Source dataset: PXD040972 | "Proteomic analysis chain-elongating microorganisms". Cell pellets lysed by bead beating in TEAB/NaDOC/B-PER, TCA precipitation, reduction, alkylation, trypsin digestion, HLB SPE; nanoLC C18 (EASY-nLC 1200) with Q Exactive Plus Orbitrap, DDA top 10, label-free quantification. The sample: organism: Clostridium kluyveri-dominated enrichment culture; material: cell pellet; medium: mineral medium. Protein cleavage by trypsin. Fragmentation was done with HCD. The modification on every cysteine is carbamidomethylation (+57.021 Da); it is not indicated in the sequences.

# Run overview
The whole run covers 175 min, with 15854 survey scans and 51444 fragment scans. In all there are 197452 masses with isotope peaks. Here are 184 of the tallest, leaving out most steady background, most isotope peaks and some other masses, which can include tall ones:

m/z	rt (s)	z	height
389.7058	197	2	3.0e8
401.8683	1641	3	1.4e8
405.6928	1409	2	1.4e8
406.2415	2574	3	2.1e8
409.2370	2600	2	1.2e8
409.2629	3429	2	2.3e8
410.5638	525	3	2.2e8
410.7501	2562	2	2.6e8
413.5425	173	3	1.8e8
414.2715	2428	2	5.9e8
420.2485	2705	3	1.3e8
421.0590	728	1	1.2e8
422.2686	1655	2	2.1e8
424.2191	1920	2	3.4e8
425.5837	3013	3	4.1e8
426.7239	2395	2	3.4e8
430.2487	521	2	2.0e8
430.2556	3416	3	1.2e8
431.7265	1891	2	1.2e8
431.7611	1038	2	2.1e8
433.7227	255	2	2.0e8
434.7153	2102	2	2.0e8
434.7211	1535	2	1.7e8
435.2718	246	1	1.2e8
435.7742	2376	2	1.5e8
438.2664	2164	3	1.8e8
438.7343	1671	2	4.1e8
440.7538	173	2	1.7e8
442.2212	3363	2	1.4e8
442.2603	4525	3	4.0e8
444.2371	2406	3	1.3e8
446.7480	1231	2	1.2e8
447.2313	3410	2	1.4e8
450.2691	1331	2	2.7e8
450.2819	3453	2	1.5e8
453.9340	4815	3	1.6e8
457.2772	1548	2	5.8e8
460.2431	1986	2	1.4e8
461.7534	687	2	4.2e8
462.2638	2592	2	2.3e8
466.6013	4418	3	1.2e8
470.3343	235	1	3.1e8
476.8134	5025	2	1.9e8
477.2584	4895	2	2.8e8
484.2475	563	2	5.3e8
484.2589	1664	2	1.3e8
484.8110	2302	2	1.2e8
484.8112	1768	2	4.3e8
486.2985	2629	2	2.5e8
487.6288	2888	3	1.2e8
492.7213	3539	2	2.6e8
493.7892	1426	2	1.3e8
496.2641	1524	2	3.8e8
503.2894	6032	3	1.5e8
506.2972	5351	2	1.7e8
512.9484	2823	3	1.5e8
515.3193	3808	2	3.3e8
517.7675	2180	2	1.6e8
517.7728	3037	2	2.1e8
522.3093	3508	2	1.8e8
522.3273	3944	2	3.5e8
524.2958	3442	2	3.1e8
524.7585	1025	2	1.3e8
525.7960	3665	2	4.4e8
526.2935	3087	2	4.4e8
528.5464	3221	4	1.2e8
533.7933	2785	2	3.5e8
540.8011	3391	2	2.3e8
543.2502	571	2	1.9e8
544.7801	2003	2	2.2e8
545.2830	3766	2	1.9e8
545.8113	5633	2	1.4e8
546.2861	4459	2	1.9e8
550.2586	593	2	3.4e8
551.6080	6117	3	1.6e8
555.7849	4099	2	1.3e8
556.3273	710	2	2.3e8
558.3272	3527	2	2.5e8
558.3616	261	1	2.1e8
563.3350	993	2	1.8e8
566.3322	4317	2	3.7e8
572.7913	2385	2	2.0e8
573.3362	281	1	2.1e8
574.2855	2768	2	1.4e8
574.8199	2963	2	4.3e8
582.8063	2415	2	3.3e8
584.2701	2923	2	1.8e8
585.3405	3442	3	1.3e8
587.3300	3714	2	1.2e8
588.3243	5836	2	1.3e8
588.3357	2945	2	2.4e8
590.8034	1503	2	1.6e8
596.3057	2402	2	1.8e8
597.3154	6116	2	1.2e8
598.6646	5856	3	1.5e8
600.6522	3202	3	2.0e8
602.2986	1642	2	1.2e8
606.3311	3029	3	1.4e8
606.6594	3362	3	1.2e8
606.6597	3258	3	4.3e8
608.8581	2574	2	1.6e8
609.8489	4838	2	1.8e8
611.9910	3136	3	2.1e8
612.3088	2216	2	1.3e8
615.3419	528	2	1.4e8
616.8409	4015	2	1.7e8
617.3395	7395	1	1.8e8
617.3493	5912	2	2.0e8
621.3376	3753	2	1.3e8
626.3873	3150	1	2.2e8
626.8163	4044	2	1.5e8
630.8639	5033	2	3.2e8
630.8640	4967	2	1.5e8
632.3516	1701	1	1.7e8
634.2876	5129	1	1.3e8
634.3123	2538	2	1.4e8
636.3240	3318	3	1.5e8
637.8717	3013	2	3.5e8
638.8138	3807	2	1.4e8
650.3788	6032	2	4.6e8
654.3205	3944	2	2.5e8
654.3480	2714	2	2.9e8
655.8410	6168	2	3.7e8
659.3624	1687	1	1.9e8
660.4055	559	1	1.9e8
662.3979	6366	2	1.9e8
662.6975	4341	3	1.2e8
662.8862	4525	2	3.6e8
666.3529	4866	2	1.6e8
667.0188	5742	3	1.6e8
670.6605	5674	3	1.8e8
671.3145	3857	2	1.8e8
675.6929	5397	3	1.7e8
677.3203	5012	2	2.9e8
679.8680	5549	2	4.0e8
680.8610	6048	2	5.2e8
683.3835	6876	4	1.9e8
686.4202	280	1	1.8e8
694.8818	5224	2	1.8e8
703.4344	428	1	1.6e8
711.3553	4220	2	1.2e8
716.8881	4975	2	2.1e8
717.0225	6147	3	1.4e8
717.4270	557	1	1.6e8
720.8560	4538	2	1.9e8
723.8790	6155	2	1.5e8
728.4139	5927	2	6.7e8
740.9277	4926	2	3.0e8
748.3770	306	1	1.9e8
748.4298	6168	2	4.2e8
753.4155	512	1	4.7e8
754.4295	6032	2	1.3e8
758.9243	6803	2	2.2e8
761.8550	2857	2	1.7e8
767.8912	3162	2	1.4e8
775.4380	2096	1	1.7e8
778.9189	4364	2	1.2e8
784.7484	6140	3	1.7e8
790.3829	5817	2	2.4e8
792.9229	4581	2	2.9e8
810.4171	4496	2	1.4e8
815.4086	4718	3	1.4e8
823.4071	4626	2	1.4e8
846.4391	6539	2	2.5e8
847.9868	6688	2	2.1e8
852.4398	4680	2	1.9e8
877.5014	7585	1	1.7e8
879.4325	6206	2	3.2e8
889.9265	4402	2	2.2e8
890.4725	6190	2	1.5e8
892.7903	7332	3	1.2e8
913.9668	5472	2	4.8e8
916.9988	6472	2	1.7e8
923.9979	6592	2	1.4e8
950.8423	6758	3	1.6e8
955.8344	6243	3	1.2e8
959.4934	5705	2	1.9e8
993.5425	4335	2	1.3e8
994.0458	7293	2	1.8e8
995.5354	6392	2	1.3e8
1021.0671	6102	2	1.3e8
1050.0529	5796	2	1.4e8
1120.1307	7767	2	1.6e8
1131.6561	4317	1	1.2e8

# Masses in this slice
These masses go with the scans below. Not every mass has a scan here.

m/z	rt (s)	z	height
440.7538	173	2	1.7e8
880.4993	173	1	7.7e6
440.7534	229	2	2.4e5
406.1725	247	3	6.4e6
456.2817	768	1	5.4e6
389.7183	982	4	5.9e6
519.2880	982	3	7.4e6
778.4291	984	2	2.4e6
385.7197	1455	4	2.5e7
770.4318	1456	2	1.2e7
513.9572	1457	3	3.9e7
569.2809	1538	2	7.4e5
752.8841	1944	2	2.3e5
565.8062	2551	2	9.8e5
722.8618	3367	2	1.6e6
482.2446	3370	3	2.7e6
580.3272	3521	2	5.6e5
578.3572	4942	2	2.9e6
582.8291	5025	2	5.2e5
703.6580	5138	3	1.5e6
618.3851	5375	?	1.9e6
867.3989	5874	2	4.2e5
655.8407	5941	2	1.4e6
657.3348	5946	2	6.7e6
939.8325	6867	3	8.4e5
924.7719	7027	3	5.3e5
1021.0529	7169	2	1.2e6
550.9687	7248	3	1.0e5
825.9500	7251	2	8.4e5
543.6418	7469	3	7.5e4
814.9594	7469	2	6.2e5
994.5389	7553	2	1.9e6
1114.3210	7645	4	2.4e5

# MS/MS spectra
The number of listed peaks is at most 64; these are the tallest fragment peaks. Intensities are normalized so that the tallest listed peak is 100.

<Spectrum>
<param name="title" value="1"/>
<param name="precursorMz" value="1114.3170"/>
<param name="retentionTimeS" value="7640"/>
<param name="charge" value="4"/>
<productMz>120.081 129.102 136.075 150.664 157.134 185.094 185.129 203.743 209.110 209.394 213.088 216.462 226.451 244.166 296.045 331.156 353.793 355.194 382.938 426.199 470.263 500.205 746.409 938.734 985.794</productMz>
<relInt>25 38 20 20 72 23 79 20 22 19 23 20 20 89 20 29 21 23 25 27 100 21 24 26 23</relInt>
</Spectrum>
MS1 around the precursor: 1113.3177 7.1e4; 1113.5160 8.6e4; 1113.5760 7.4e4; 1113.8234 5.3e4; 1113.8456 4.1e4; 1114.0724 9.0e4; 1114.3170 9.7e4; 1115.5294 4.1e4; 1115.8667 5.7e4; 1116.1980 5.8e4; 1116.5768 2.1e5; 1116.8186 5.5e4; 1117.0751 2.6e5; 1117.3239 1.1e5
Potential peptides: unassigned

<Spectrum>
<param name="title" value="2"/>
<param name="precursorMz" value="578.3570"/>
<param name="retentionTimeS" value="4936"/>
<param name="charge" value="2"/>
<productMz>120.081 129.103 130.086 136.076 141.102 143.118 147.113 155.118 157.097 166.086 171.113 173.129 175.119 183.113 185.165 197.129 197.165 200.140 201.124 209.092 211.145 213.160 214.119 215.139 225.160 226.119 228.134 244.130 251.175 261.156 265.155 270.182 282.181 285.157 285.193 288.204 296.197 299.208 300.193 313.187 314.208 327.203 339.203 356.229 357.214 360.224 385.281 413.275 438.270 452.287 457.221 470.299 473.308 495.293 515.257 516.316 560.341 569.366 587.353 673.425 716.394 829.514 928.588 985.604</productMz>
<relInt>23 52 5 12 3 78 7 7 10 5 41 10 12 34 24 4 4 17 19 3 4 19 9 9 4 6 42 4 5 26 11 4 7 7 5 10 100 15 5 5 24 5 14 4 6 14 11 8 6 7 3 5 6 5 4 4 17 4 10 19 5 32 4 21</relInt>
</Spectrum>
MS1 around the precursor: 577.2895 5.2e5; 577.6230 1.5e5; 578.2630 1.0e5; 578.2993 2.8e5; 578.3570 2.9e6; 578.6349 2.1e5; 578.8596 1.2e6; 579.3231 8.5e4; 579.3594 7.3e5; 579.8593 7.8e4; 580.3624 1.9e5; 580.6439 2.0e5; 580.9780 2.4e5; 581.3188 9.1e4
Potential peptides:
* AVGVGVLSLVNK, probability 99%
Assignments: {"147.113": "y1", "261.156": "y2", "360.224": "y3", "473.308": "y4", "560.341": "y5", "673.425": "y6", "829.514": "y8", "928.588": "y9", "985.604": "y10", "171.113": "b2", "228.134": "b3", "327.203": "b4", "129.103": "y1-H2O", "130.086": "y1-NH3", "244.130": "y2-NH3", "143.118": "a2", "200.140": "a3", "299.208": "a4", "214.119": "int. GVG", "270.182": "int. GVL", "282.181": "int. VLS-H2O", "296.197": "int. LSL-H2O", "300.193": "int. VLS", "313.187": "int. VGVG", "314.208": "int. LSL", "357.214": "int. GVLS", "413.275": "int. VLSL"}
Further peaks fit a co-eluting peptide: AAVPSGASTGAFEAVELR/3 at m/z 578.30, with y1 175.119, y2 288.204, b4 339.203, y4 516.316, y5 587.353, y6 716.394

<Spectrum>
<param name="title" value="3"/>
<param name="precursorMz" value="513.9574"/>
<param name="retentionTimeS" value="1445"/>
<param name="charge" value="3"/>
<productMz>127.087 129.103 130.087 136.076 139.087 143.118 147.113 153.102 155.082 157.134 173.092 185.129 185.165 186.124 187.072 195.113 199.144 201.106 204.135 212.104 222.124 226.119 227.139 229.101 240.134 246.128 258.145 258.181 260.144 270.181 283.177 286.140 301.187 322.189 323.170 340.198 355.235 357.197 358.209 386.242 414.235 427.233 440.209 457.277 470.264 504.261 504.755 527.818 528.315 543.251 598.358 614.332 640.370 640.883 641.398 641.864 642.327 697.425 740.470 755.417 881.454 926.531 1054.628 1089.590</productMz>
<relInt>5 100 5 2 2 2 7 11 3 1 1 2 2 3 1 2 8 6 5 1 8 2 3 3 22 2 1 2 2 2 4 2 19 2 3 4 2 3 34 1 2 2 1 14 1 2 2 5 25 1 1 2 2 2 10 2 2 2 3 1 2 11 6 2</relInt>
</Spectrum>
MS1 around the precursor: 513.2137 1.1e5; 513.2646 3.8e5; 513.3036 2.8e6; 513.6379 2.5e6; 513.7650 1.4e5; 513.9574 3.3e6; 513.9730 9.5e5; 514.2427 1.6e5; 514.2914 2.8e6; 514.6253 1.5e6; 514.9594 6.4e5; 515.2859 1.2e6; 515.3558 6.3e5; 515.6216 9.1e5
Potential peptides:
* EKPMKGEVIAVGPGK, probability 99%
Assignments: {"147.113": "y1", "204.135": "y2", "301.187": "y3", "358.209": "y4", "457.277": "y5", "528.315": "y6", "641.398": "y7", "740.470": "y8", "926.531": "y10", "1054.628": "y11", "527.818": "y11²⁺", "641.864": "y13²⁺", "258.145": "b2", "614.332": "b5", "129.103": "y1-H2O", "130.087": "y1-NH3", "186.124": "y2-H2O", "283.177": "y3-H2O", "340.198": "y4-H2O", "240.134": "b2-H2O", "881.454": "b8-H2O", "127.087": "int. GP-CO", "155.082": "int. GP", "157.134": "int. IA-CO", "185.129": "int. IA", "187.072": "int. GE", "201.106": "int. PM-CO", "212.104": "int. GPG", "229.101": "int. PM", "260.144": "int. MK", "286.140": "int. GEV", "357.197": "int. KPM", "414.235": "int. KGEV", "642.327": "int. PMKGEV"}

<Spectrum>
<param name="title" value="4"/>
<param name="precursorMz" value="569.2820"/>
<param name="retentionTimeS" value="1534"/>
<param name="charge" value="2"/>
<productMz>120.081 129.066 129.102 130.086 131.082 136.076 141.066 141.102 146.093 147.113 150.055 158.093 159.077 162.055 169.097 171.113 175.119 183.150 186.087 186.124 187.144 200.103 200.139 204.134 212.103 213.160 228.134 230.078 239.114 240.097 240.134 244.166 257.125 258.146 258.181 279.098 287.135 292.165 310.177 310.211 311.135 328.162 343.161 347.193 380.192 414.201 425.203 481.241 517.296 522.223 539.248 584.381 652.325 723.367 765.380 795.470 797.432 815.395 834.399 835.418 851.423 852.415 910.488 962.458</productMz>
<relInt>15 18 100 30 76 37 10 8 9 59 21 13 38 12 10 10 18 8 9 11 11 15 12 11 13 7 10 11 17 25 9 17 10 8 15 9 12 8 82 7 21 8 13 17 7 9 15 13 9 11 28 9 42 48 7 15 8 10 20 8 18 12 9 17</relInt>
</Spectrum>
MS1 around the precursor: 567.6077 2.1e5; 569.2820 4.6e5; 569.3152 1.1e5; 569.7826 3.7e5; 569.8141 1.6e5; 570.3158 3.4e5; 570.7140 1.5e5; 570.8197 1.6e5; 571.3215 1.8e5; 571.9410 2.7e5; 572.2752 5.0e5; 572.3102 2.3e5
Potential peptides:
* SAQQALNDYK, probability 99%
Assignments: {"147.113": "y1", "310.177": "y2", "425.203": "y3", "539.248": "y4", "652.325": "y5", "723.367": "y6", "851.423": "y7", "159.077": "b2", "287.135": "b3", "129.102": "y1-H2O", "130.086": "y1-NH3", "292.165": "y2-H2O", "522.223": "y4-NH3", "834.399": "y7-NH3", "962.458": "y8-NH3", "481.241": "y8-H2O²⁺", "141.066": "b2-H2O", "131.082": "a2", "200.103": "int. AQ", "200.139": "int. LN-CO", "228.134": "int. LN", "230.078": "int. ND", "257.125": "int. QQ", "279.098": "int. DY", "328.162": "int. AQQ", "343.161": "int. LND", "414.201": "int. ALND", "136.076": "imm(Y)"}

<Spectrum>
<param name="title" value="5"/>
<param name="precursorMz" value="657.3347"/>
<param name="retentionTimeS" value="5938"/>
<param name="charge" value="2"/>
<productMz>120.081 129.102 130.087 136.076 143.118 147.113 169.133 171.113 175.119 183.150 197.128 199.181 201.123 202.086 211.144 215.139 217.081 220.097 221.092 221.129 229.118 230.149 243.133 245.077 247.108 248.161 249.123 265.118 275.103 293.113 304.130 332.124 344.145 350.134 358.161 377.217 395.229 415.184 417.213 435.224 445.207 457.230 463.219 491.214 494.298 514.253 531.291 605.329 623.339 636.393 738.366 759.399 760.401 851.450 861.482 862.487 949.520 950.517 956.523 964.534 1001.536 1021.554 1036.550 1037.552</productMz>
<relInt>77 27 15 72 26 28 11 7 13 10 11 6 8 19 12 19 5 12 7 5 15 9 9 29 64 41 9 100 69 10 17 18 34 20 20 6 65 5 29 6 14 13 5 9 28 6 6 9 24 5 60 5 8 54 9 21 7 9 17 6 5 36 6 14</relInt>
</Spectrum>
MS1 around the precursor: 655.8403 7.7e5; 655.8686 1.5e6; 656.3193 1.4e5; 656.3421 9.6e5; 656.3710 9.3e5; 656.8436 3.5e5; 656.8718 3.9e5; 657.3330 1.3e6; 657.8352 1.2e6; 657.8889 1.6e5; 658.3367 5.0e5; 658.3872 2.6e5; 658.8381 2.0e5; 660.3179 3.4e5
Potential peptides:
* EYGLIDEVFTK, probability 99%
Assignments: {"147.113": "y1", "248.161": "y2", "395.229": "y3", "494.298": "y4", "623.339": "y5", "738.366": "y6", "851.450": "y7", "964.534": "y8", "1021.554": "y9", "293.113": "b2", "350.134": "b3", "463.219": "b4", "129.102": "y1-H2O", "130.087": "y1-NH3", "230.149": "y2-H2O", "377.217": "y3-H2O", "605.329": "y5-H2O", "275.103": "b2-H2O", "332.124": "b3-H2O", "445.207": "b4-H2O", "265.118": "a2", "435.224": "a4", "143.118": "int. GL-CO", "171.113": "int. GL", "201.123": "int. ID-CO", "217.081": "int. DE-CO", "221.092": "int. YG", "221.129": "int. FT-CO", "229.118": "int. ID", "245.077": "int. DE", "249.123": "int. FT", "344.145": "int. DEV", "358.161": "int. IDE", "457.230": "int. IDEV", "491.214": "int. DEVF", "120.081": "imm(F)", "136.076": "imm(Y)"}

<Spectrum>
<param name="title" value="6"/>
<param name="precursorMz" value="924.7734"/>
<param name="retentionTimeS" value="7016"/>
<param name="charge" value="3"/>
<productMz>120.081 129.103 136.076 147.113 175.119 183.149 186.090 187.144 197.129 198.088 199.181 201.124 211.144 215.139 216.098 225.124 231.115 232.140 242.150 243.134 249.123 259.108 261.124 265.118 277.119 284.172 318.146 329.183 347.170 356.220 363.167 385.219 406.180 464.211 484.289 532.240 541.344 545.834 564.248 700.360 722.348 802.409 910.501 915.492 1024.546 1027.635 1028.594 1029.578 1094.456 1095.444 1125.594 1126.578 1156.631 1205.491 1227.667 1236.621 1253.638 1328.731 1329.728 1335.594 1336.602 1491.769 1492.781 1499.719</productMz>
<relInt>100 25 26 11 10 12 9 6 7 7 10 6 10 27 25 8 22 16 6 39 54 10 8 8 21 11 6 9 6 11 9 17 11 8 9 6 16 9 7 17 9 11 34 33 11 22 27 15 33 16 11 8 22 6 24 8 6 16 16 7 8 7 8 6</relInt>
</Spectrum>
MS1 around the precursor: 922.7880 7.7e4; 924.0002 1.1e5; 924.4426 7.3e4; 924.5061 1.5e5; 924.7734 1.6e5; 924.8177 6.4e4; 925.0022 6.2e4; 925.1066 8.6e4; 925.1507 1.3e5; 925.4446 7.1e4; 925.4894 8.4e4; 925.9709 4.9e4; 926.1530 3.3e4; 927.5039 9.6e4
Potential peptides:
* EFFGTSQLSQFMDQTNPLSEVTHK via the M+1 peak, probability 90%
Assignments: {"147.113": "y1", "284.172": "y2", "385.219": "y3", "484.289": "y4", "700.360": "y6", "910.501": "y8", "1024.546": "y9", "1125.594": "y10", "1253.638": "y11", "1499.719": "y13", "277.119": "b2", "129.103": "y1-H2O", "1236.621": "y11-NH3", "259.108": "b2-H2O", "406.180": "b3-H2O", "564.248": "b5-H2O", "249.123": "a2", "329.183": "int. SQL", "363.167": "int. SQF", "120.081": "imm(F)"}

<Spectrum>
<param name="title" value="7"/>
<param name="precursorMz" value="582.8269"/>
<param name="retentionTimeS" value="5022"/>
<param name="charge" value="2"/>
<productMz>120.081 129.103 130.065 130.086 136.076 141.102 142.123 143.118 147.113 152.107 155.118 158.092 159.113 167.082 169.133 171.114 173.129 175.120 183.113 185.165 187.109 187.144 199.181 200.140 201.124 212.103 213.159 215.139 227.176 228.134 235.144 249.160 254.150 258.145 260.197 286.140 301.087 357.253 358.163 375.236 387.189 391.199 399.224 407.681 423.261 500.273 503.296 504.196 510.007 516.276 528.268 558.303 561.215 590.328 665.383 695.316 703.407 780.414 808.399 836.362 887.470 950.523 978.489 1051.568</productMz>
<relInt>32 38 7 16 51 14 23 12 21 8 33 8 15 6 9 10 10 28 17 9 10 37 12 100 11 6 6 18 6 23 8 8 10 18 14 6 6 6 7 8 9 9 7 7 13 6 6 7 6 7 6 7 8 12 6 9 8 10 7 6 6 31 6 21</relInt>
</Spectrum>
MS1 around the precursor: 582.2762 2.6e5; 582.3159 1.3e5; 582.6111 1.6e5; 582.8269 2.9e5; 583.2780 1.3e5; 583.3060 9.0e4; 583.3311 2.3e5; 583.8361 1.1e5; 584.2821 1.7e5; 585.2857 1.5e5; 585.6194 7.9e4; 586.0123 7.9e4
Potential peptides:
* ITGLDIEYIK, probability 99%
Assignments: {"147.113": "y1", "260.197": "y2", "423.261": "y3", "665.383": "y5", "780.414": "y6", "950.523": "y8", "1051.568": "y9", "215.139": "b2", "500.273": "b5", "129.103": "y1-H2O", "130.086": "y1-NH3", "254.150": "b3-H2O", "187.144": "a2", "286.140": "int. GLD", "358.163": "int. DIE", "387.189": "int. TGLD", "399.224": "int. GLDI", "136.076": "imm(Y)"}

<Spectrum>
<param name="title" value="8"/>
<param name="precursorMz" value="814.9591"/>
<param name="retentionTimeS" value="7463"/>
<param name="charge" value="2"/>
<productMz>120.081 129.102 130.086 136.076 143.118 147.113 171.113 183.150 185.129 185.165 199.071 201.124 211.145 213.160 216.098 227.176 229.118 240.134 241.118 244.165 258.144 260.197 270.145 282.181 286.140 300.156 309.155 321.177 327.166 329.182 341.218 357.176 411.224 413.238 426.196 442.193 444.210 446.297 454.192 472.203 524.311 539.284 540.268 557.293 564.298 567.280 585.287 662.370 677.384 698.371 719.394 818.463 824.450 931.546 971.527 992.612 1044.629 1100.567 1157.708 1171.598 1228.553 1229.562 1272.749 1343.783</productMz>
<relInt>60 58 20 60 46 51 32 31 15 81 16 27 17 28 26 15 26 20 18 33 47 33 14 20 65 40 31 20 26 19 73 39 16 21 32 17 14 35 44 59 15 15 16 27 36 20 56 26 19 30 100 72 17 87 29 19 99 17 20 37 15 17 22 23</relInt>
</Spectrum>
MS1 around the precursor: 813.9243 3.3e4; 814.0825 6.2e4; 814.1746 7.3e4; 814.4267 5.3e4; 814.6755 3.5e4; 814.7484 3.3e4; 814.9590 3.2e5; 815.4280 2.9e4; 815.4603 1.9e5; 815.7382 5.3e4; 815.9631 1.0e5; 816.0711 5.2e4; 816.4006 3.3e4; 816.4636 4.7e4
Potential peptides:
* DGIADIILVGSESVIK, probability 99%
Assignments: {"147.113": "y1", "260.197": "y2", "446.297": "y4", "662.370": "y6", "719.394": "y7", "818.463": "y8", "931.546": "y9", "1044.629": "y10", "1157.708": "y11", "1272.749": "y12", "1343.783": "y13", "286.140": "b3", "357.176": "b4", "472.203": "b5", "585.287": "b6", "698.371": "b7", "129.102": "y1-H2O", "130.086": "y1-NH3", "454.192": "b5-H2O", "567.280": "b6-H2O", "258.144": "a3", "329.182": "a4", "444.210": "a5", "557.293": "a6", "143.118": "int. GI-CO", "171.113": "int. GI", "185.129": "int. IA", "185.165": "int. LV-CO", "201.124": "int. DI-CO", "213.160": "int. LV", "227.176": "int. II", "229.118": "int. DI", "300.156": "int. IAD", "413.238": "int. IADI"}

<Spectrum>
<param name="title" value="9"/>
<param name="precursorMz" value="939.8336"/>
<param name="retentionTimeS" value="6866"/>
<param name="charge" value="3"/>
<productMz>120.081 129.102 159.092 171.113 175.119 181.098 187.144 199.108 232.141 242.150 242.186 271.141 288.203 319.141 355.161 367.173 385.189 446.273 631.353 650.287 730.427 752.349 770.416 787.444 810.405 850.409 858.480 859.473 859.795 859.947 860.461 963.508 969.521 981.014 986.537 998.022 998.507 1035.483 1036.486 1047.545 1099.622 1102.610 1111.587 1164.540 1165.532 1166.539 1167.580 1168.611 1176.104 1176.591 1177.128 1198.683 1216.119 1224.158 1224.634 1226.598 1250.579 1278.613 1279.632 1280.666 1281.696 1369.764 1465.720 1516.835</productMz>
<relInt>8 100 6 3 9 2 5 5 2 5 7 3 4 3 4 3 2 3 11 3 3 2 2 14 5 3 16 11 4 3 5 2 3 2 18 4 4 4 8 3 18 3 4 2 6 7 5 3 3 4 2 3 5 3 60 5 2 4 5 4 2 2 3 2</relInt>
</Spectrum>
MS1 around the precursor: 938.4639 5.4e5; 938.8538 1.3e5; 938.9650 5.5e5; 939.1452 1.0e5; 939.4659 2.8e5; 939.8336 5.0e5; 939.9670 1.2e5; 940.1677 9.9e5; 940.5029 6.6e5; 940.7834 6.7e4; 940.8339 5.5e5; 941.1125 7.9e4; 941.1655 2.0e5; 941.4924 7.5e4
Potential peptides:
* AGIKPEQVDEVIFGNVIQAGVGQSLAR with a sodium ion in place of a proton (+21.982 Da); the site is not settled, probability 90%
Assignments: {"175.119": "y1", "446.273": "y4", "631.353": "y6", "730.427": "y7", "787.444": "y8", "858.480": "y9", "986.537": "y10", "1099.622": "y11", "1198.683": "y12", "1369.764": "y14", "1516.835": "y15", "998.022": "y19²⁺", "1047.545": "y20²⁺", "1111.587": "y21²⁺", "1176.104": "y22²⁺", "1224.634": "y23²⁺", "242.150": "b3", "810.405": "b15²⁺", "859.947": "b16²⁺", "770.416": "y8-NH3", "969.521": "y10-NH3", "1167.580": "y22-NH3²⁺", "1216.119": "y23-NH3²⁺", "171.113": "int. GI", "242.186": "int. IK", "271.141": "int. GNV", "319.141": "int. FGN", "355.161": "int. PEQ", "120.081": "imm(F)"}

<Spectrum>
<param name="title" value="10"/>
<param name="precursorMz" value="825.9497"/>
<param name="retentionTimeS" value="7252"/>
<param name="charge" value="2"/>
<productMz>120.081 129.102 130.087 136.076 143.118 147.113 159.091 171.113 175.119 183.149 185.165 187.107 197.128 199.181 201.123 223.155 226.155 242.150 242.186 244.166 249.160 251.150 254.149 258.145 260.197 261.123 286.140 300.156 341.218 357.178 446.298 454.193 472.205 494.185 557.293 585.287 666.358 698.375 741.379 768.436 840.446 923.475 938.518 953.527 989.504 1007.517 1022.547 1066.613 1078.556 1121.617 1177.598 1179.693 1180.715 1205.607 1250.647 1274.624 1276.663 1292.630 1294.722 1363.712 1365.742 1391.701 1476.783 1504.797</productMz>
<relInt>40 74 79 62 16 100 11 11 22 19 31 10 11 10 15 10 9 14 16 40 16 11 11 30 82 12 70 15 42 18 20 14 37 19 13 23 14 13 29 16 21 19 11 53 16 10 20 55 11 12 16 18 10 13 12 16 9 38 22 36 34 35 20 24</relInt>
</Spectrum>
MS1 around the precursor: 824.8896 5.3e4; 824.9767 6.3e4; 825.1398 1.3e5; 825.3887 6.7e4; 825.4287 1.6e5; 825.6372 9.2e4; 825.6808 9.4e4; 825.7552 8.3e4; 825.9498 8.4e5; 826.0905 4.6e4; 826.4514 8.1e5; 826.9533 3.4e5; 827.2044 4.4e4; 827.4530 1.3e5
Against scan 8, this peptide measures about 21.98 Da heavier. The peaks in common include scan 8's b3, b4, b5, b6, b7, y1, y2 and y4. Moved by the same mass: scan 8's y7 to 741.379, y8 to 840.446, y9 to 953.527, y10 to 1066.613, y11 to 1179.693.
Potential peptides:
* DGIADIILVGSESVIK, carrying a sodium ion in place of a proton (+21.982 Da) at an undetermined site, probability 90%
Assignments: {"147.113": "y1", "260.197": "y2", "446.298": "y4", "741.379": "y7", "840.446": "y8", "953.527": "y9", "1066.613": "y10", "1179.693": "y11", "1294.722": "y12", "768.436": "y15²⁺", "286.140": "b3", "357.178": "b4", "472.205": "b5", "585.287": "b6", "698.375": "b7", "1205.607": "b12", "1292.630": "b13", "1391.701": "b14", "1504.797": "b15", "129.102": "y1-H2O", "130.087": "y1-NH3", "242.186": "y2-H2O", "454.193": "b5-H2O", "1274.624": "b13-H2O", "258.145": "a3", "557.293": "a6", "1363.712": "a14", "1476.783": "a15", "143.118": "int. GI-CO", "171.113": "int. GI", "187.107": "int. SV", "242.150": "int. GIA", "300.156": "int. IAD"}

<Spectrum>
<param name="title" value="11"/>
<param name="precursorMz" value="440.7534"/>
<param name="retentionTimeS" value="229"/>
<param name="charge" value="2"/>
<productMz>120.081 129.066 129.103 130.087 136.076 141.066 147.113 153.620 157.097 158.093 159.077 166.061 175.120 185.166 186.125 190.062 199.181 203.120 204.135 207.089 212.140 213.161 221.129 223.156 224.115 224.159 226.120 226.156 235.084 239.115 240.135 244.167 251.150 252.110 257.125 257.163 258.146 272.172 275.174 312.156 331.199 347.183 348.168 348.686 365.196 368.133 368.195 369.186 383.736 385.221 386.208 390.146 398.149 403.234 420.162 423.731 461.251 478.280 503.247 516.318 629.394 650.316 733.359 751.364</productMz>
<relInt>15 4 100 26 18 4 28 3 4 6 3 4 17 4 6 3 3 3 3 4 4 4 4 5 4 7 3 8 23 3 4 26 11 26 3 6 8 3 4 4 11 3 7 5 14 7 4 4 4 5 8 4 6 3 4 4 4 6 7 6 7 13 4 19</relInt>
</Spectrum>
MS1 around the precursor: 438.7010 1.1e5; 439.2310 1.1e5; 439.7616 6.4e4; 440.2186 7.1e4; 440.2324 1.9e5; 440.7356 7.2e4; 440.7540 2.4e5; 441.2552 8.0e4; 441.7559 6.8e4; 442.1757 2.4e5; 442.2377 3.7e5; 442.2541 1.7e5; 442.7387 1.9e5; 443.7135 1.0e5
Potential peptides:
* NHLIQQK, probability 99%
Assignments: {"147.113": "y1", "275.174": "y2", "403.234": "y3", "516.318": "y4", "629.394": "y5", "383.736": "y6²⁺", "252.110": "b2", "365.196": "b3", "478.280": "b4", "129.103": "y1-H2O", "130.087": "y1-NH3", "257.163": "y2-H2O", "258.146": "y2-NH3", "385.221": "y3-H2O", "386.208": "y3-NH3", "235.084": "b2-NH3", "347.183": "b3-H2O", "348.168": "b3-NH3", "461.251": "b4-NH3", "224.115": "a2"}

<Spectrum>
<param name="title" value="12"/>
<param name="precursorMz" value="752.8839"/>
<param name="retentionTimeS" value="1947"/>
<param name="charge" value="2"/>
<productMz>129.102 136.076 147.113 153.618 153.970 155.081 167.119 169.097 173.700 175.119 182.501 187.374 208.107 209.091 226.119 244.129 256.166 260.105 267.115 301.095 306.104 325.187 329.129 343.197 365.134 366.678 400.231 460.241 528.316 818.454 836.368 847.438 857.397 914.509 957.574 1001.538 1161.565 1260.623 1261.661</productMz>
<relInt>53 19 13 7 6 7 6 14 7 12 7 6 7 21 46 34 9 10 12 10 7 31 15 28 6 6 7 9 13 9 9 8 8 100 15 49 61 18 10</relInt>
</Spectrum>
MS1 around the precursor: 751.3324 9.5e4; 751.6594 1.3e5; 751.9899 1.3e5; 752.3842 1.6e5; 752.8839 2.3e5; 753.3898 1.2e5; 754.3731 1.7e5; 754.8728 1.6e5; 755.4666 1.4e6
Potential peptides:
* DKVCSPGGSTIAGVR via the M+1 peak, probability 90%
Assignments: {"175.119": "y1", "914.509": "y10", "1001.538": "y11", "1161.565": "y12", "244.129": "b2", "343.197": "b3", "226.119": "b2-H2O", "325.187": "b3-H2O", "155.081": "int. PG", "260.105": "int. VC"}

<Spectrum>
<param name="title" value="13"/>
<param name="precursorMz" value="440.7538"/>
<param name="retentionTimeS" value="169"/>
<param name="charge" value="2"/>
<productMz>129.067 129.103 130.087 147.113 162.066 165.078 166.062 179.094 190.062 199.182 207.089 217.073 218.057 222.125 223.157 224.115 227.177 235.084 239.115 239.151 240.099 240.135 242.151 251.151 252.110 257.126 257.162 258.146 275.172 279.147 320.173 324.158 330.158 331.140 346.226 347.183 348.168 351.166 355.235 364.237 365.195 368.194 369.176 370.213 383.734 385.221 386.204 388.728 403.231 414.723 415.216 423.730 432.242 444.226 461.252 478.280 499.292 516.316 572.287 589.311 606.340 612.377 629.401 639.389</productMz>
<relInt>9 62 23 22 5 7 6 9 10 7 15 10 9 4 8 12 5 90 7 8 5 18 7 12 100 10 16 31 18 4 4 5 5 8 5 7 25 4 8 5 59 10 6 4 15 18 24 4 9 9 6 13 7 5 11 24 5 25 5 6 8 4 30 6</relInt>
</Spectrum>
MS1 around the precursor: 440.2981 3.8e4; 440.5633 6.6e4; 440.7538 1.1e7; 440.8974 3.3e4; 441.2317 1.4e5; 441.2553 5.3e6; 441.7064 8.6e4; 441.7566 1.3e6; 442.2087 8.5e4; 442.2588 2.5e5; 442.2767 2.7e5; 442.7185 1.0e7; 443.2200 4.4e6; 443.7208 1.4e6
The same precursor as scan 11. Recurring here: scan 11's b3, b4, y1, y2, y3, y4, y5 and y6²⁺.
Potential peptides:
* NHLIQQK, probability 99%
Assignments: {"147.113": "y1", "275.172": "y2", "403.231": "y3", "516.316": "y4", "629.401": "y5", "383.734": "y6²⁺", "252.110": "b2", "365.195": "b3", "478.280": "b4", "606.340": "b5", "129.103": "y1-H2O", "130.087": "y1-NH3", "257.162": "y2-H2O", "258.146": "y2-NH3", "385.221": "y3-H2O", "386.204": "y3-NH3", "499.292": "y4-NH3", "612.377": "y5-NH3", "235.084": "b2-NH3", "347.183": "b3-H2O", "348.168": "b3-NH3", "461.252": "b4-NH3", "589.311": "b5-NH3", "224.115": "a2", "432.242": "prec-NH3²⁺", "199.182": "int. LI-CO", "223.157": "int. HL-CO", "227.177": "int. LI", "242.151": "int. IQ", "251.151": "int. HL", "257.126": "int. QQ", "355.235": "int. LIQ", "364.237": "int. HLI", "370.213": "int. IQQ"}

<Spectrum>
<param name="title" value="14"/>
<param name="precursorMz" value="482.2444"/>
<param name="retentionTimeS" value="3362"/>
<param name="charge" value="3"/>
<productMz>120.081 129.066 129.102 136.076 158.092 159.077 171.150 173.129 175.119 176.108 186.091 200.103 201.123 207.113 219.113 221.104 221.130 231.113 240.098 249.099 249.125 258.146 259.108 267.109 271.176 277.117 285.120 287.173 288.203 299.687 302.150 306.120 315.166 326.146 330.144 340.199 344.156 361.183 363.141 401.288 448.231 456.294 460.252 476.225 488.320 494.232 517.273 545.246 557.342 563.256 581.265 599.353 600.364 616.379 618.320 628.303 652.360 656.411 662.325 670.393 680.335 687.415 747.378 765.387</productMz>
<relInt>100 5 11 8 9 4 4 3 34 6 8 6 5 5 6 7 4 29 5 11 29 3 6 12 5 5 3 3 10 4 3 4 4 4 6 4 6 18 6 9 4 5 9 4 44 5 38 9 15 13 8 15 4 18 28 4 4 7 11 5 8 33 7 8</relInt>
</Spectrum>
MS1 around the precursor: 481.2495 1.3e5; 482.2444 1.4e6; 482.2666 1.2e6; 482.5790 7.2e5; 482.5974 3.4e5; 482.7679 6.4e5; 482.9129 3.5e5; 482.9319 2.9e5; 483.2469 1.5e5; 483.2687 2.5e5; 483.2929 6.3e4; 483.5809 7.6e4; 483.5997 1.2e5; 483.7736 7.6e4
Potential peptides:
* EHGGLSVFTGVGER, probability 99%
Assignments: {"175.119": "y1", "361.183": "y3", "460.252": "y4", "517.273": "y5", "618.320": "y6", "765.387": "y7", "267.109": "b2", "494.232": "b5", "581.265": "b6", "680.335": "b7", "158.092": "y1-NH3", "344.156": "y3-NH3", "747.378": "y7-H2O", "249.099": "b2-H2O", "306.120": "b3-H2O", "363.141": "b4-H2O", "476.225": "b5-H2O", "563.256": "b6-H2O", "662.325": "b7-H2O", "159.077": "int. TG", "173.129": "int. LS-CO", "201.123": "int. LS", "221.130": "int. FT-CO", "231.113": "int. FT-H2O", "249.125": "int. FT", "258.146": "int. GLS", "315.166": "int. GGLS", "120.081": "imm(F)"}

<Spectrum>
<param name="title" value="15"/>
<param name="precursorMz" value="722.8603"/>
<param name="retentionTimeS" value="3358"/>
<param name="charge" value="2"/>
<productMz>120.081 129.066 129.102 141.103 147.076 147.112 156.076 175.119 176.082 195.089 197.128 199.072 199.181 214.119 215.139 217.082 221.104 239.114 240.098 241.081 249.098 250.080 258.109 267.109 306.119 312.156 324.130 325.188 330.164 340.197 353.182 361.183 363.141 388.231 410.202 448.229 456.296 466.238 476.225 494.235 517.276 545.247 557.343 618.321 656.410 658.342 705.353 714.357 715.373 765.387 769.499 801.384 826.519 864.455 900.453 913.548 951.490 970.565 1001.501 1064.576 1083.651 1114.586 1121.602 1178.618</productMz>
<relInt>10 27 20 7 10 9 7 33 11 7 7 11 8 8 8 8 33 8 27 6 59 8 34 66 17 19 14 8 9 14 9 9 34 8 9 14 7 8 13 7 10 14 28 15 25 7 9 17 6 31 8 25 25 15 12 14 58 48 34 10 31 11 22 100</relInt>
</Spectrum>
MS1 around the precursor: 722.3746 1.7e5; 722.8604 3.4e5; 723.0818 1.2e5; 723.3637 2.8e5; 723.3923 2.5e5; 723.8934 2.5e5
The same neutral mass as scan 14, in a different charge state and at about the same time. The peaks in common include that scan's b2, b5, y1, y3, y5, y6 and y7.
Potential peptides:
* EHGGLSVFTGVGER, probability 99%
Assignments: {"175.119": "y1", "361.183": "y3", "517.276": "y5", "618.321": "y6", "765.387": "y7", "864.455": "y8", "951.490": "y9", "1064.576": "y10", "1121.602": "y11", "1178.618": "y12", "658.342": "y13²⁺", "267.109": "b2", "324.130": "b3", "494.235": "b5", "249.098": "b2-H2O", "306.119": "b3-H2O", "363.141": "b4-H2O", "476.225": "b5-H2O", "239.114": "a2", "466.238": "a5", "714.357": "prec-NH3²⁺", "195.089": "int. HG", "214.119": "int. GVG", "120.081": "imm(F)"}

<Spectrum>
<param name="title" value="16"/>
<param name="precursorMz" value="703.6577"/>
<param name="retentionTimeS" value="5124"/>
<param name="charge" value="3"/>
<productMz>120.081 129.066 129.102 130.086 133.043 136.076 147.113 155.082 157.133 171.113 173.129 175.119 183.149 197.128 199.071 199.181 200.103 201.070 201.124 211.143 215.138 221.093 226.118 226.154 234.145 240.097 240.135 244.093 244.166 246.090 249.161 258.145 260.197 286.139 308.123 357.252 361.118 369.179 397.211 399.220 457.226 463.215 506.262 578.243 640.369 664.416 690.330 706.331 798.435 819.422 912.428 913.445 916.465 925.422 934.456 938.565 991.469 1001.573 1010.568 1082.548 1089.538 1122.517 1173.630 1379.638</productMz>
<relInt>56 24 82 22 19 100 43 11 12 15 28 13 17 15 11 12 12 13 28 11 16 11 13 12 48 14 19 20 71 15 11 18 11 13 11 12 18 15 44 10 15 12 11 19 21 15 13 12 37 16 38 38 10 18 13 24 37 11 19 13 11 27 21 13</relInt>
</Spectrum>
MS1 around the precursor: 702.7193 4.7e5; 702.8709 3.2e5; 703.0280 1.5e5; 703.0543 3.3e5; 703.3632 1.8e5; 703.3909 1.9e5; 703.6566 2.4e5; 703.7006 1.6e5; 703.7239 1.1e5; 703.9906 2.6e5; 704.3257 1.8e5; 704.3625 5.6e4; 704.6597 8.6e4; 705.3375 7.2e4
Potential peptides:
* MNDQQLGSLMGDIKDNDSK, probability 99%
Assignments: {"147.113": "y1", "234.145": "y2", "463.215": "y4", "578.243": "y5", "706.331": "y6", "819.422": "y7", "934.456": "y8", "991.469": "y9", "1122.517": "y10", "1379.638": "y13", "690.330": "y13²⁺", "246.090": "b2", "361.118": "b3", "129.102": "y1-H2O", "130.086": "y1-NH3", "240.135": "int. LGS-H2O", "258.145": "int. LGS", "286.139": "int. GDI"}

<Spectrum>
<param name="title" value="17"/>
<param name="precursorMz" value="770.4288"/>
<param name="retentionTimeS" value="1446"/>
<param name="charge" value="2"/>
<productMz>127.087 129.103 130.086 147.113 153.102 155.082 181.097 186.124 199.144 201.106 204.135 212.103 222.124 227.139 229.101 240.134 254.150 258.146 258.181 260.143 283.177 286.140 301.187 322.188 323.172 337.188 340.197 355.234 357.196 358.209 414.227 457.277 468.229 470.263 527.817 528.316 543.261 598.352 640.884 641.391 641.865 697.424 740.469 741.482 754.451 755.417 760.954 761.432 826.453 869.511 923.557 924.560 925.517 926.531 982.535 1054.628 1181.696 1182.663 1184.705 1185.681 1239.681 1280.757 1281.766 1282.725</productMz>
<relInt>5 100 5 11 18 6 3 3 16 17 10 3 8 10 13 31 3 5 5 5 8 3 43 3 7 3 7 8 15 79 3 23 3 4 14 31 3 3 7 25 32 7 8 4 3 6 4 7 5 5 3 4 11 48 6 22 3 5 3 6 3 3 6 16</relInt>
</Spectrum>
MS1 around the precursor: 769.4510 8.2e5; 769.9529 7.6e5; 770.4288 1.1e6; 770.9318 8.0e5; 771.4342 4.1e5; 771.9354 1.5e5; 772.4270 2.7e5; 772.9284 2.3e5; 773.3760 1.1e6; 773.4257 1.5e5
Same neutral mass as scan 3, at another charge and at about the same time. Shared peaks include that scan's y4, y5, y6, y8, y10, y11, y11²⁺ and y13²⁺.
Potential peptides:
* EKPMKGEVIAVGPGK, probability 99%
Assignments: {"147.113": "y1", "204.135": "y2", "301.187": "y3", "358.209": "y4", "457.277": "y5", "528.316": "y6", "740.469": "y8", "869.511": "y9", "926.531": "y10", "1054.628": "y11", "527.817": "y11²⁺", "1282.725": "y13", "641.865": "y13²⁺", "258.146": "b2", "1182.663": "b11", "1239.681": "b12", "129.103": "y1-H2O", "130.086": "y1-NH3", "186.124": "y2-H2O", "283.177": "y3-H2O", "340.197": "y4-H2O", "240.134": "b2-H2O", "337.188": "b3-H2O", "468.229": "b4-H2O", "761.432": "prec-H2O²⁺", "127.087": "int. GP-CO", "155.082": "int. GP", "201.106": "int. PM-CO", "212.103": "int. GPG", "229.101": "int. PM", "254.150": "int. VGP", "260.143": "int. MK", "286.140": "int. GEV", "357.196": "int. KPM", "543.261": "int. PMKGE"}

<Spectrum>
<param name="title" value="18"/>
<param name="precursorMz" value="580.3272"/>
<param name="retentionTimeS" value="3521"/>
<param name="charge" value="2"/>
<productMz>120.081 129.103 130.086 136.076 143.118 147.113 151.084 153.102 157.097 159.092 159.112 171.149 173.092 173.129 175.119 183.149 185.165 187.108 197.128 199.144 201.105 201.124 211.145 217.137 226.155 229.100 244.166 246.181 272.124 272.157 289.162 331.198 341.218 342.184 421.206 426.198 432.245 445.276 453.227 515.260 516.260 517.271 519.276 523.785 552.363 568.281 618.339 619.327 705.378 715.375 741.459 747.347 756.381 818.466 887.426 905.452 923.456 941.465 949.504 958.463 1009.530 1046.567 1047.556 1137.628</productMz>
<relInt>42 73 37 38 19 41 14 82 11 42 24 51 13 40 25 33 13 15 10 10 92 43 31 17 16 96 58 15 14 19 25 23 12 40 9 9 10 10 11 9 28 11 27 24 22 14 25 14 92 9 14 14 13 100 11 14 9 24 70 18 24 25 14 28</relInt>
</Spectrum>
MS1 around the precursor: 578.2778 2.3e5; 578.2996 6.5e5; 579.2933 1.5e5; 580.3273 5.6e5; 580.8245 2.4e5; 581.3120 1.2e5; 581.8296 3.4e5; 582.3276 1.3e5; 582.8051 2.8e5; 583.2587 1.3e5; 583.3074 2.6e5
Potential peptides:
* IPMISVSTSPK, probability 90%
Assignments: {"147.113": "y1", "244.166": "y2", "331.198": "y3", "432.245": "y4", "519.276": "y5", "618.339": "y6", "705.378": "y7", "818.466": "y8", "949.504": "y9", "1046.567": "y10", "523.785": "y10²⁺", "211.145": "b2", "342.184": "b3", "129.103": "y1-H2O", "130.086": "y1-NH3", "226.155": "y2-H2O", "183.149": "a2"}

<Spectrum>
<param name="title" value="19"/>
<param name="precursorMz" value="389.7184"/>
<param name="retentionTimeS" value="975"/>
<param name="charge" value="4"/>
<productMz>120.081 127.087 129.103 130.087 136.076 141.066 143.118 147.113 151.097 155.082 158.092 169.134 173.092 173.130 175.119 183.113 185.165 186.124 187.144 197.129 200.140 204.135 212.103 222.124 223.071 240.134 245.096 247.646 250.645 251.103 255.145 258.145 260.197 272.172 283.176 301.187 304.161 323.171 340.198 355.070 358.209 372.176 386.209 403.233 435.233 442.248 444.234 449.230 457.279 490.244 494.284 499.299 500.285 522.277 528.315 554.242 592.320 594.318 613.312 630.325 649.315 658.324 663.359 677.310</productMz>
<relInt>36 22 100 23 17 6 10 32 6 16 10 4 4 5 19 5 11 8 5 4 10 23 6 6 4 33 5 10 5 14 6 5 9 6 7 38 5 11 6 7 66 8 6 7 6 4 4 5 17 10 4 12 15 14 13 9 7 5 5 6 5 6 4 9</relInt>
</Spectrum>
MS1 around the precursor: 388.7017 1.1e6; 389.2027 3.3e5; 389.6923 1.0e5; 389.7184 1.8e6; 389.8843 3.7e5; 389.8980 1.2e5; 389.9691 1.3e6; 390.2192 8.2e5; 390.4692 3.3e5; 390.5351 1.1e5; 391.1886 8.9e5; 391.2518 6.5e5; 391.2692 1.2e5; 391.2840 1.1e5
Compared with scan 3, this peptide measures about 15.99 Da heavier. Shared peaks include that scan's b2, y1, y2, y3, y4, y5 and y6. Moved by the same mass: scan 3's b5 to 630.325.
Potential peptides:
* EKPM(ox)KGEVIAVGPGK, probability 99%
Assignments: {"147.113": "y1", "204.135": "y2", "301.187": "y3", "151.097": "y3²⁺", "358.209": "y4", "457.279": "y5", "528.315": "y6", "258.145": "b2", "630.325": "b5", "129.103": "y1-H2O", "130.087": "y1-NH3", "186.124": "y2-H2O", "283.176": "y3-H2O", "340.198": "y4-H2O", "240.134": "b2-H2O", "449.230": "b8-H2O²⁺", "212.103": "int. GPG", "658.324": "int. PM(ox)KGEV"}

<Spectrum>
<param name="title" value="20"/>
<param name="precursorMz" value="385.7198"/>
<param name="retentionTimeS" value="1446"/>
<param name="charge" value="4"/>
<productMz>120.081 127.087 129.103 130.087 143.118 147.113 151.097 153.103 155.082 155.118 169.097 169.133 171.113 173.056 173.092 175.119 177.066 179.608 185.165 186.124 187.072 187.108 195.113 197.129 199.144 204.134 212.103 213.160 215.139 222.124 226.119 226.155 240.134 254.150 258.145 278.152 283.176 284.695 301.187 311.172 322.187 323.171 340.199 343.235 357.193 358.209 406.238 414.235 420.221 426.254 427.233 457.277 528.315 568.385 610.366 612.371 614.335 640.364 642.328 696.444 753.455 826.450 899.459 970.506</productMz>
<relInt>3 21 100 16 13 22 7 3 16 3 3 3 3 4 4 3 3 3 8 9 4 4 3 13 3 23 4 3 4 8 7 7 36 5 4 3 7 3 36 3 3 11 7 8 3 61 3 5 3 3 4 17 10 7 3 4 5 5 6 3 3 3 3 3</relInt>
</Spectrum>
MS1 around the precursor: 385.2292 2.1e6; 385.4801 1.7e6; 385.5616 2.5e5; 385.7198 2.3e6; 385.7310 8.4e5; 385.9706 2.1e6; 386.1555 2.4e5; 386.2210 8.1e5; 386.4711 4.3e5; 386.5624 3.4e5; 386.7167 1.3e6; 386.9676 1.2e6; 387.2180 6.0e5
Same neutral mass as scan 3, in a different charge state and at about the same time. Recurring here: scan 3's b2, b5, y1, y2, y3, y4, y5 and y6.
Potential peptides:
* EKPMKGEVIAVGPGK, probability 99%
Assignments: {"147.113": "y1", "204.134": "y2", "301.187": "y3", "151.097": "y3²⁺", "358.209": "y4", "179.608": "y4²⁺", "457.277": "y5", "528.315": "y6", "258.145": "b2", "614.335": "b5", "899.459": "b8", "129.103": "y1-H2O", "130.087": "y1-NH3", "186.124": "y2-H2O", "187.108": "y2-NH3", "283.176": "y3-H2O", "340.199": "y4-H2O", "426.254": "y9-H2O²⁺", "240.134": "b2-H2O", "169.097": "b3-H2O²⁺", "127.087": "int. GP-CO", "143.118": "int. AV-CO", "155.082": "int. GP", "171.113": "int. AV", "185.165": "int. VI-CO", "187.072": "int. GE", "212.103": "int. GPG", "213.160": "int. VI", "226.155": "int. KP", "254.150": "int. VGP", "311.172": "int. VGPG", "414.235": "int. KGEV", "642.328": "int. PMKGEV"}

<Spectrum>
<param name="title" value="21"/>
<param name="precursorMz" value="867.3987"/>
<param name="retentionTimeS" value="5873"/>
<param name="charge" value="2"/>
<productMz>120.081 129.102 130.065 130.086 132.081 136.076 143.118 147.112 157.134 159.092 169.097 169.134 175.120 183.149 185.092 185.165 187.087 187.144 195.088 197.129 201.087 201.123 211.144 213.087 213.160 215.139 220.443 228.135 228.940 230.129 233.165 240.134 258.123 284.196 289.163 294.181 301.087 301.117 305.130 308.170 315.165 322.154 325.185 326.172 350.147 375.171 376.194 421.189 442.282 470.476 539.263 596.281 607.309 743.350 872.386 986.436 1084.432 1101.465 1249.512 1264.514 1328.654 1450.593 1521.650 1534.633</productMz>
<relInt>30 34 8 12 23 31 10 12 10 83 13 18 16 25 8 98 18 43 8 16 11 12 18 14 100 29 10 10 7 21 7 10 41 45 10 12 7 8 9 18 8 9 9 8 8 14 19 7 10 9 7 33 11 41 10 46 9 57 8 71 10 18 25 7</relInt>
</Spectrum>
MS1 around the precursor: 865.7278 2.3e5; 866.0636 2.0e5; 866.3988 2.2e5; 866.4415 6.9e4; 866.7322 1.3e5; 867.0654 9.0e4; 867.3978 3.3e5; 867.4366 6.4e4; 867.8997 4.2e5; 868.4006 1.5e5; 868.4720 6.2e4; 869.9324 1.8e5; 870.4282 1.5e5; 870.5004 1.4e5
Potential peptides:
* VIAWYDNEFGYSNR, probability 99%
Assignments: {"175.120": "y1", "289.163": "y2", "376.194": "y3", "539.263": "y4", "596.281": "y5", "743.350": "y6", "872.386": "y7", "986.436": "y8", "1101.465": "y9", "1264.514": "y10", "1450.593": "y11", "1521.650": "y12", "213.160": "b2", "284.196": "b3", "1084.432": "y9-NH3", "185.165": "a2", "230.129": "int. AW-CO", "258.123": "int. AW", "421.189": "int. AWY", "120.081": "imm(F)", "136.076": "imm(Y)", "159.092": "imm(W)"}

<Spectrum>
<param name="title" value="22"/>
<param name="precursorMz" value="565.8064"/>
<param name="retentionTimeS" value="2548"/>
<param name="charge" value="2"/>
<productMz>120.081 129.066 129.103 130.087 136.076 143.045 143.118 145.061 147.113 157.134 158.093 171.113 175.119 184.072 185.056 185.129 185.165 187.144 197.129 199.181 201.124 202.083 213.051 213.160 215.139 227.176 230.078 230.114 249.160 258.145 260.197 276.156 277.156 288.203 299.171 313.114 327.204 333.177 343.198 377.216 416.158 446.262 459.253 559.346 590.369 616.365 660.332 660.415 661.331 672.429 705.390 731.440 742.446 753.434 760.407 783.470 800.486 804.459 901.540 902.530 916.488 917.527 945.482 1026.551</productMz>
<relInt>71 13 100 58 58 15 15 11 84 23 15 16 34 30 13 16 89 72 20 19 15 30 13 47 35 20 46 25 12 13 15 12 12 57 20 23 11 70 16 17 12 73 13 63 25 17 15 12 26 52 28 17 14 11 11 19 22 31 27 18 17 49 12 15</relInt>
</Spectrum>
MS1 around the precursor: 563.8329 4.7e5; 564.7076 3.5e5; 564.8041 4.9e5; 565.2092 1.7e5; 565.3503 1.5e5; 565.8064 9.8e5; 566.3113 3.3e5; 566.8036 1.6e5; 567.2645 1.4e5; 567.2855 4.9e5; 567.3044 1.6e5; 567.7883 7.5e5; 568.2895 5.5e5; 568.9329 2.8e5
Potential peptides:
* NDTQIILGEK, probability 99%
Assignments: {"147.113": "y1", "276.156": "y2", "333.177": "y3", "446.262": "y4", "559.346": "y5", "672.429": "y6", "800.486": "y7", "901.540": "y8", "230.078": "b2", "129.103": "y1-H2O", "130.087": "y1-NH3", "258.145": "y2-H2O", "783.470": "y7-NH3", "213.051": "b2-NH3", "313.114": "b3-H2O", "202.083": "a2", "343.198": "int. TQI"}

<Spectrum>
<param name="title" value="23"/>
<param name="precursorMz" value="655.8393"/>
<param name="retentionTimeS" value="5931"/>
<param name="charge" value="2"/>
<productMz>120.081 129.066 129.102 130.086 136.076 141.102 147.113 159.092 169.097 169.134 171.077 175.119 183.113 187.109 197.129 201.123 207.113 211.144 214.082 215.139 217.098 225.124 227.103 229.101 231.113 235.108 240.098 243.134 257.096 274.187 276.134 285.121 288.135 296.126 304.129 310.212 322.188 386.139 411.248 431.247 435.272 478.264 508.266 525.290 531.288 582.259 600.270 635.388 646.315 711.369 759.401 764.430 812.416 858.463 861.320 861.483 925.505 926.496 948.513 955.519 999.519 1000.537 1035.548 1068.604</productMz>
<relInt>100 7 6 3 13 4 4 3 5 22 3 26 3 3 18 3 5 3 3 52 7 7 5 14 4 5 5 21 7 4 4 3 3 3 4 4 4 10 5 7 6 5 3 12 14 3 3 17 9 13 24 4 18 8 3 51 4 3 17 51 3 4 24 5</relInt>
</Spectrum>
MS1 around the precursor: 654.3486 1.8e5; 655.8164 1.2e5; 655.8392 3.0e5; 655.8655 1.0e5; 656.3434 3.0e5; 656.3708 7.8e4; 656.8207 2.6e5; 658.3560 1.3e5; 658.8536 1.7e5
Potential peptides:
* GAFSSPESILFR, probability 99%
Assignments: {"175.119": "y1", "322.188": "y2", "435.272": "y3", "635.388": "y5", "764.430": "y6", "861.483": "y7", "431.247": "y7²⁺", "948.513": "y8", "1035.548": "y9", "129.066": "b2", "276.134": "b3", "120.081": "imm(F)"}

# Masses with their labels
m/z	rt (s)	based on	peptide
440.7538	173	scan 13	NHLIQQK
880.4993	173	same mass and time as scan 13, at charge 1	NHLIQQK
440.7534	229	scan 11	NHLIQQK
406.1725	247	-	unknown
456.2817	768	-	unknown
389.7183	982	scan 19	EKPM(ox)KGEVIAVGPGK
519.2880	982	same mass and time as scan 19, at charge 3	EKPM(ox)KGEVIAVGPGK
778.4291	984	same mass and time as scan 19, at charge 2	EKPM(ox)KGEVIAVGPGK
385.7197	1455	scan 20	EKPMKGEVIAVGPGK
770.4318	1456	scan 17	EKPMKGEVIAVGPGK
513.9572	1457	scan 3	EKPMKGEVIAVGPGK
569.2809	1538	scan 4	SAQQALNDYK
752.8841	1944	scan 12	DKVCSPGGSTIAGVR via the M+1 peak
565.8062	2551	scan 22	NDTQIILGEK
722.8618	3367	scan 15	EHGGLSVFTGVGER
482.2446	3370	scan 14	EHGGLSVFTGVGER
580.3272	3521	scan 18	IPMISVSTSPK
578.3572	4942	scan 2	AVGVGVLSLVNK
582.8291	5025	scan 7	ITGLDIEYIK
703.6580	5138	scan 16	MNDQQLGSLMGDIKDNDSK
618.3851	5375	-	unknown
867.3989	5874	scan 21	VIAWYDNEFGYSNR
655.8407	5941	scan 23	GAFSSPESILFR
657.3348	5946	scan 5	EYGLIDEVFTK
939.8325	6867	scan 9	AGIKPEQVDEVIFGNVIQAGVGQSLAR and a sodium ion in place of a proton (+21.982 Da), position not fixed by the fragments
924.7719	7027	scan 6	EFFGTSQLSQFMDQTNPLSEVTHK via the M+1 peak
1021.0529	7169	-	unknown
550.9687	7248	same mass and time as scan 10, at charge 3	DGIADIILVGSESVIK, carrying a sodium ion in place of a proton (+21.982 Da) at an undetermined site
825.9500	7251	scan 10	DGIADIILVGSESVIK and a sodium ion in place of a proton (+21.982 Da), position not fixed by the fragments
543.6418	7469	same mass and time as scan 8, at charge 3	DGIADIILVGSESVIK
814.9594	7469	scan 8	DGIADIILVGSESVIK
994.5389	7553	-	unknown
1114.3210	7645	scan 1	unknown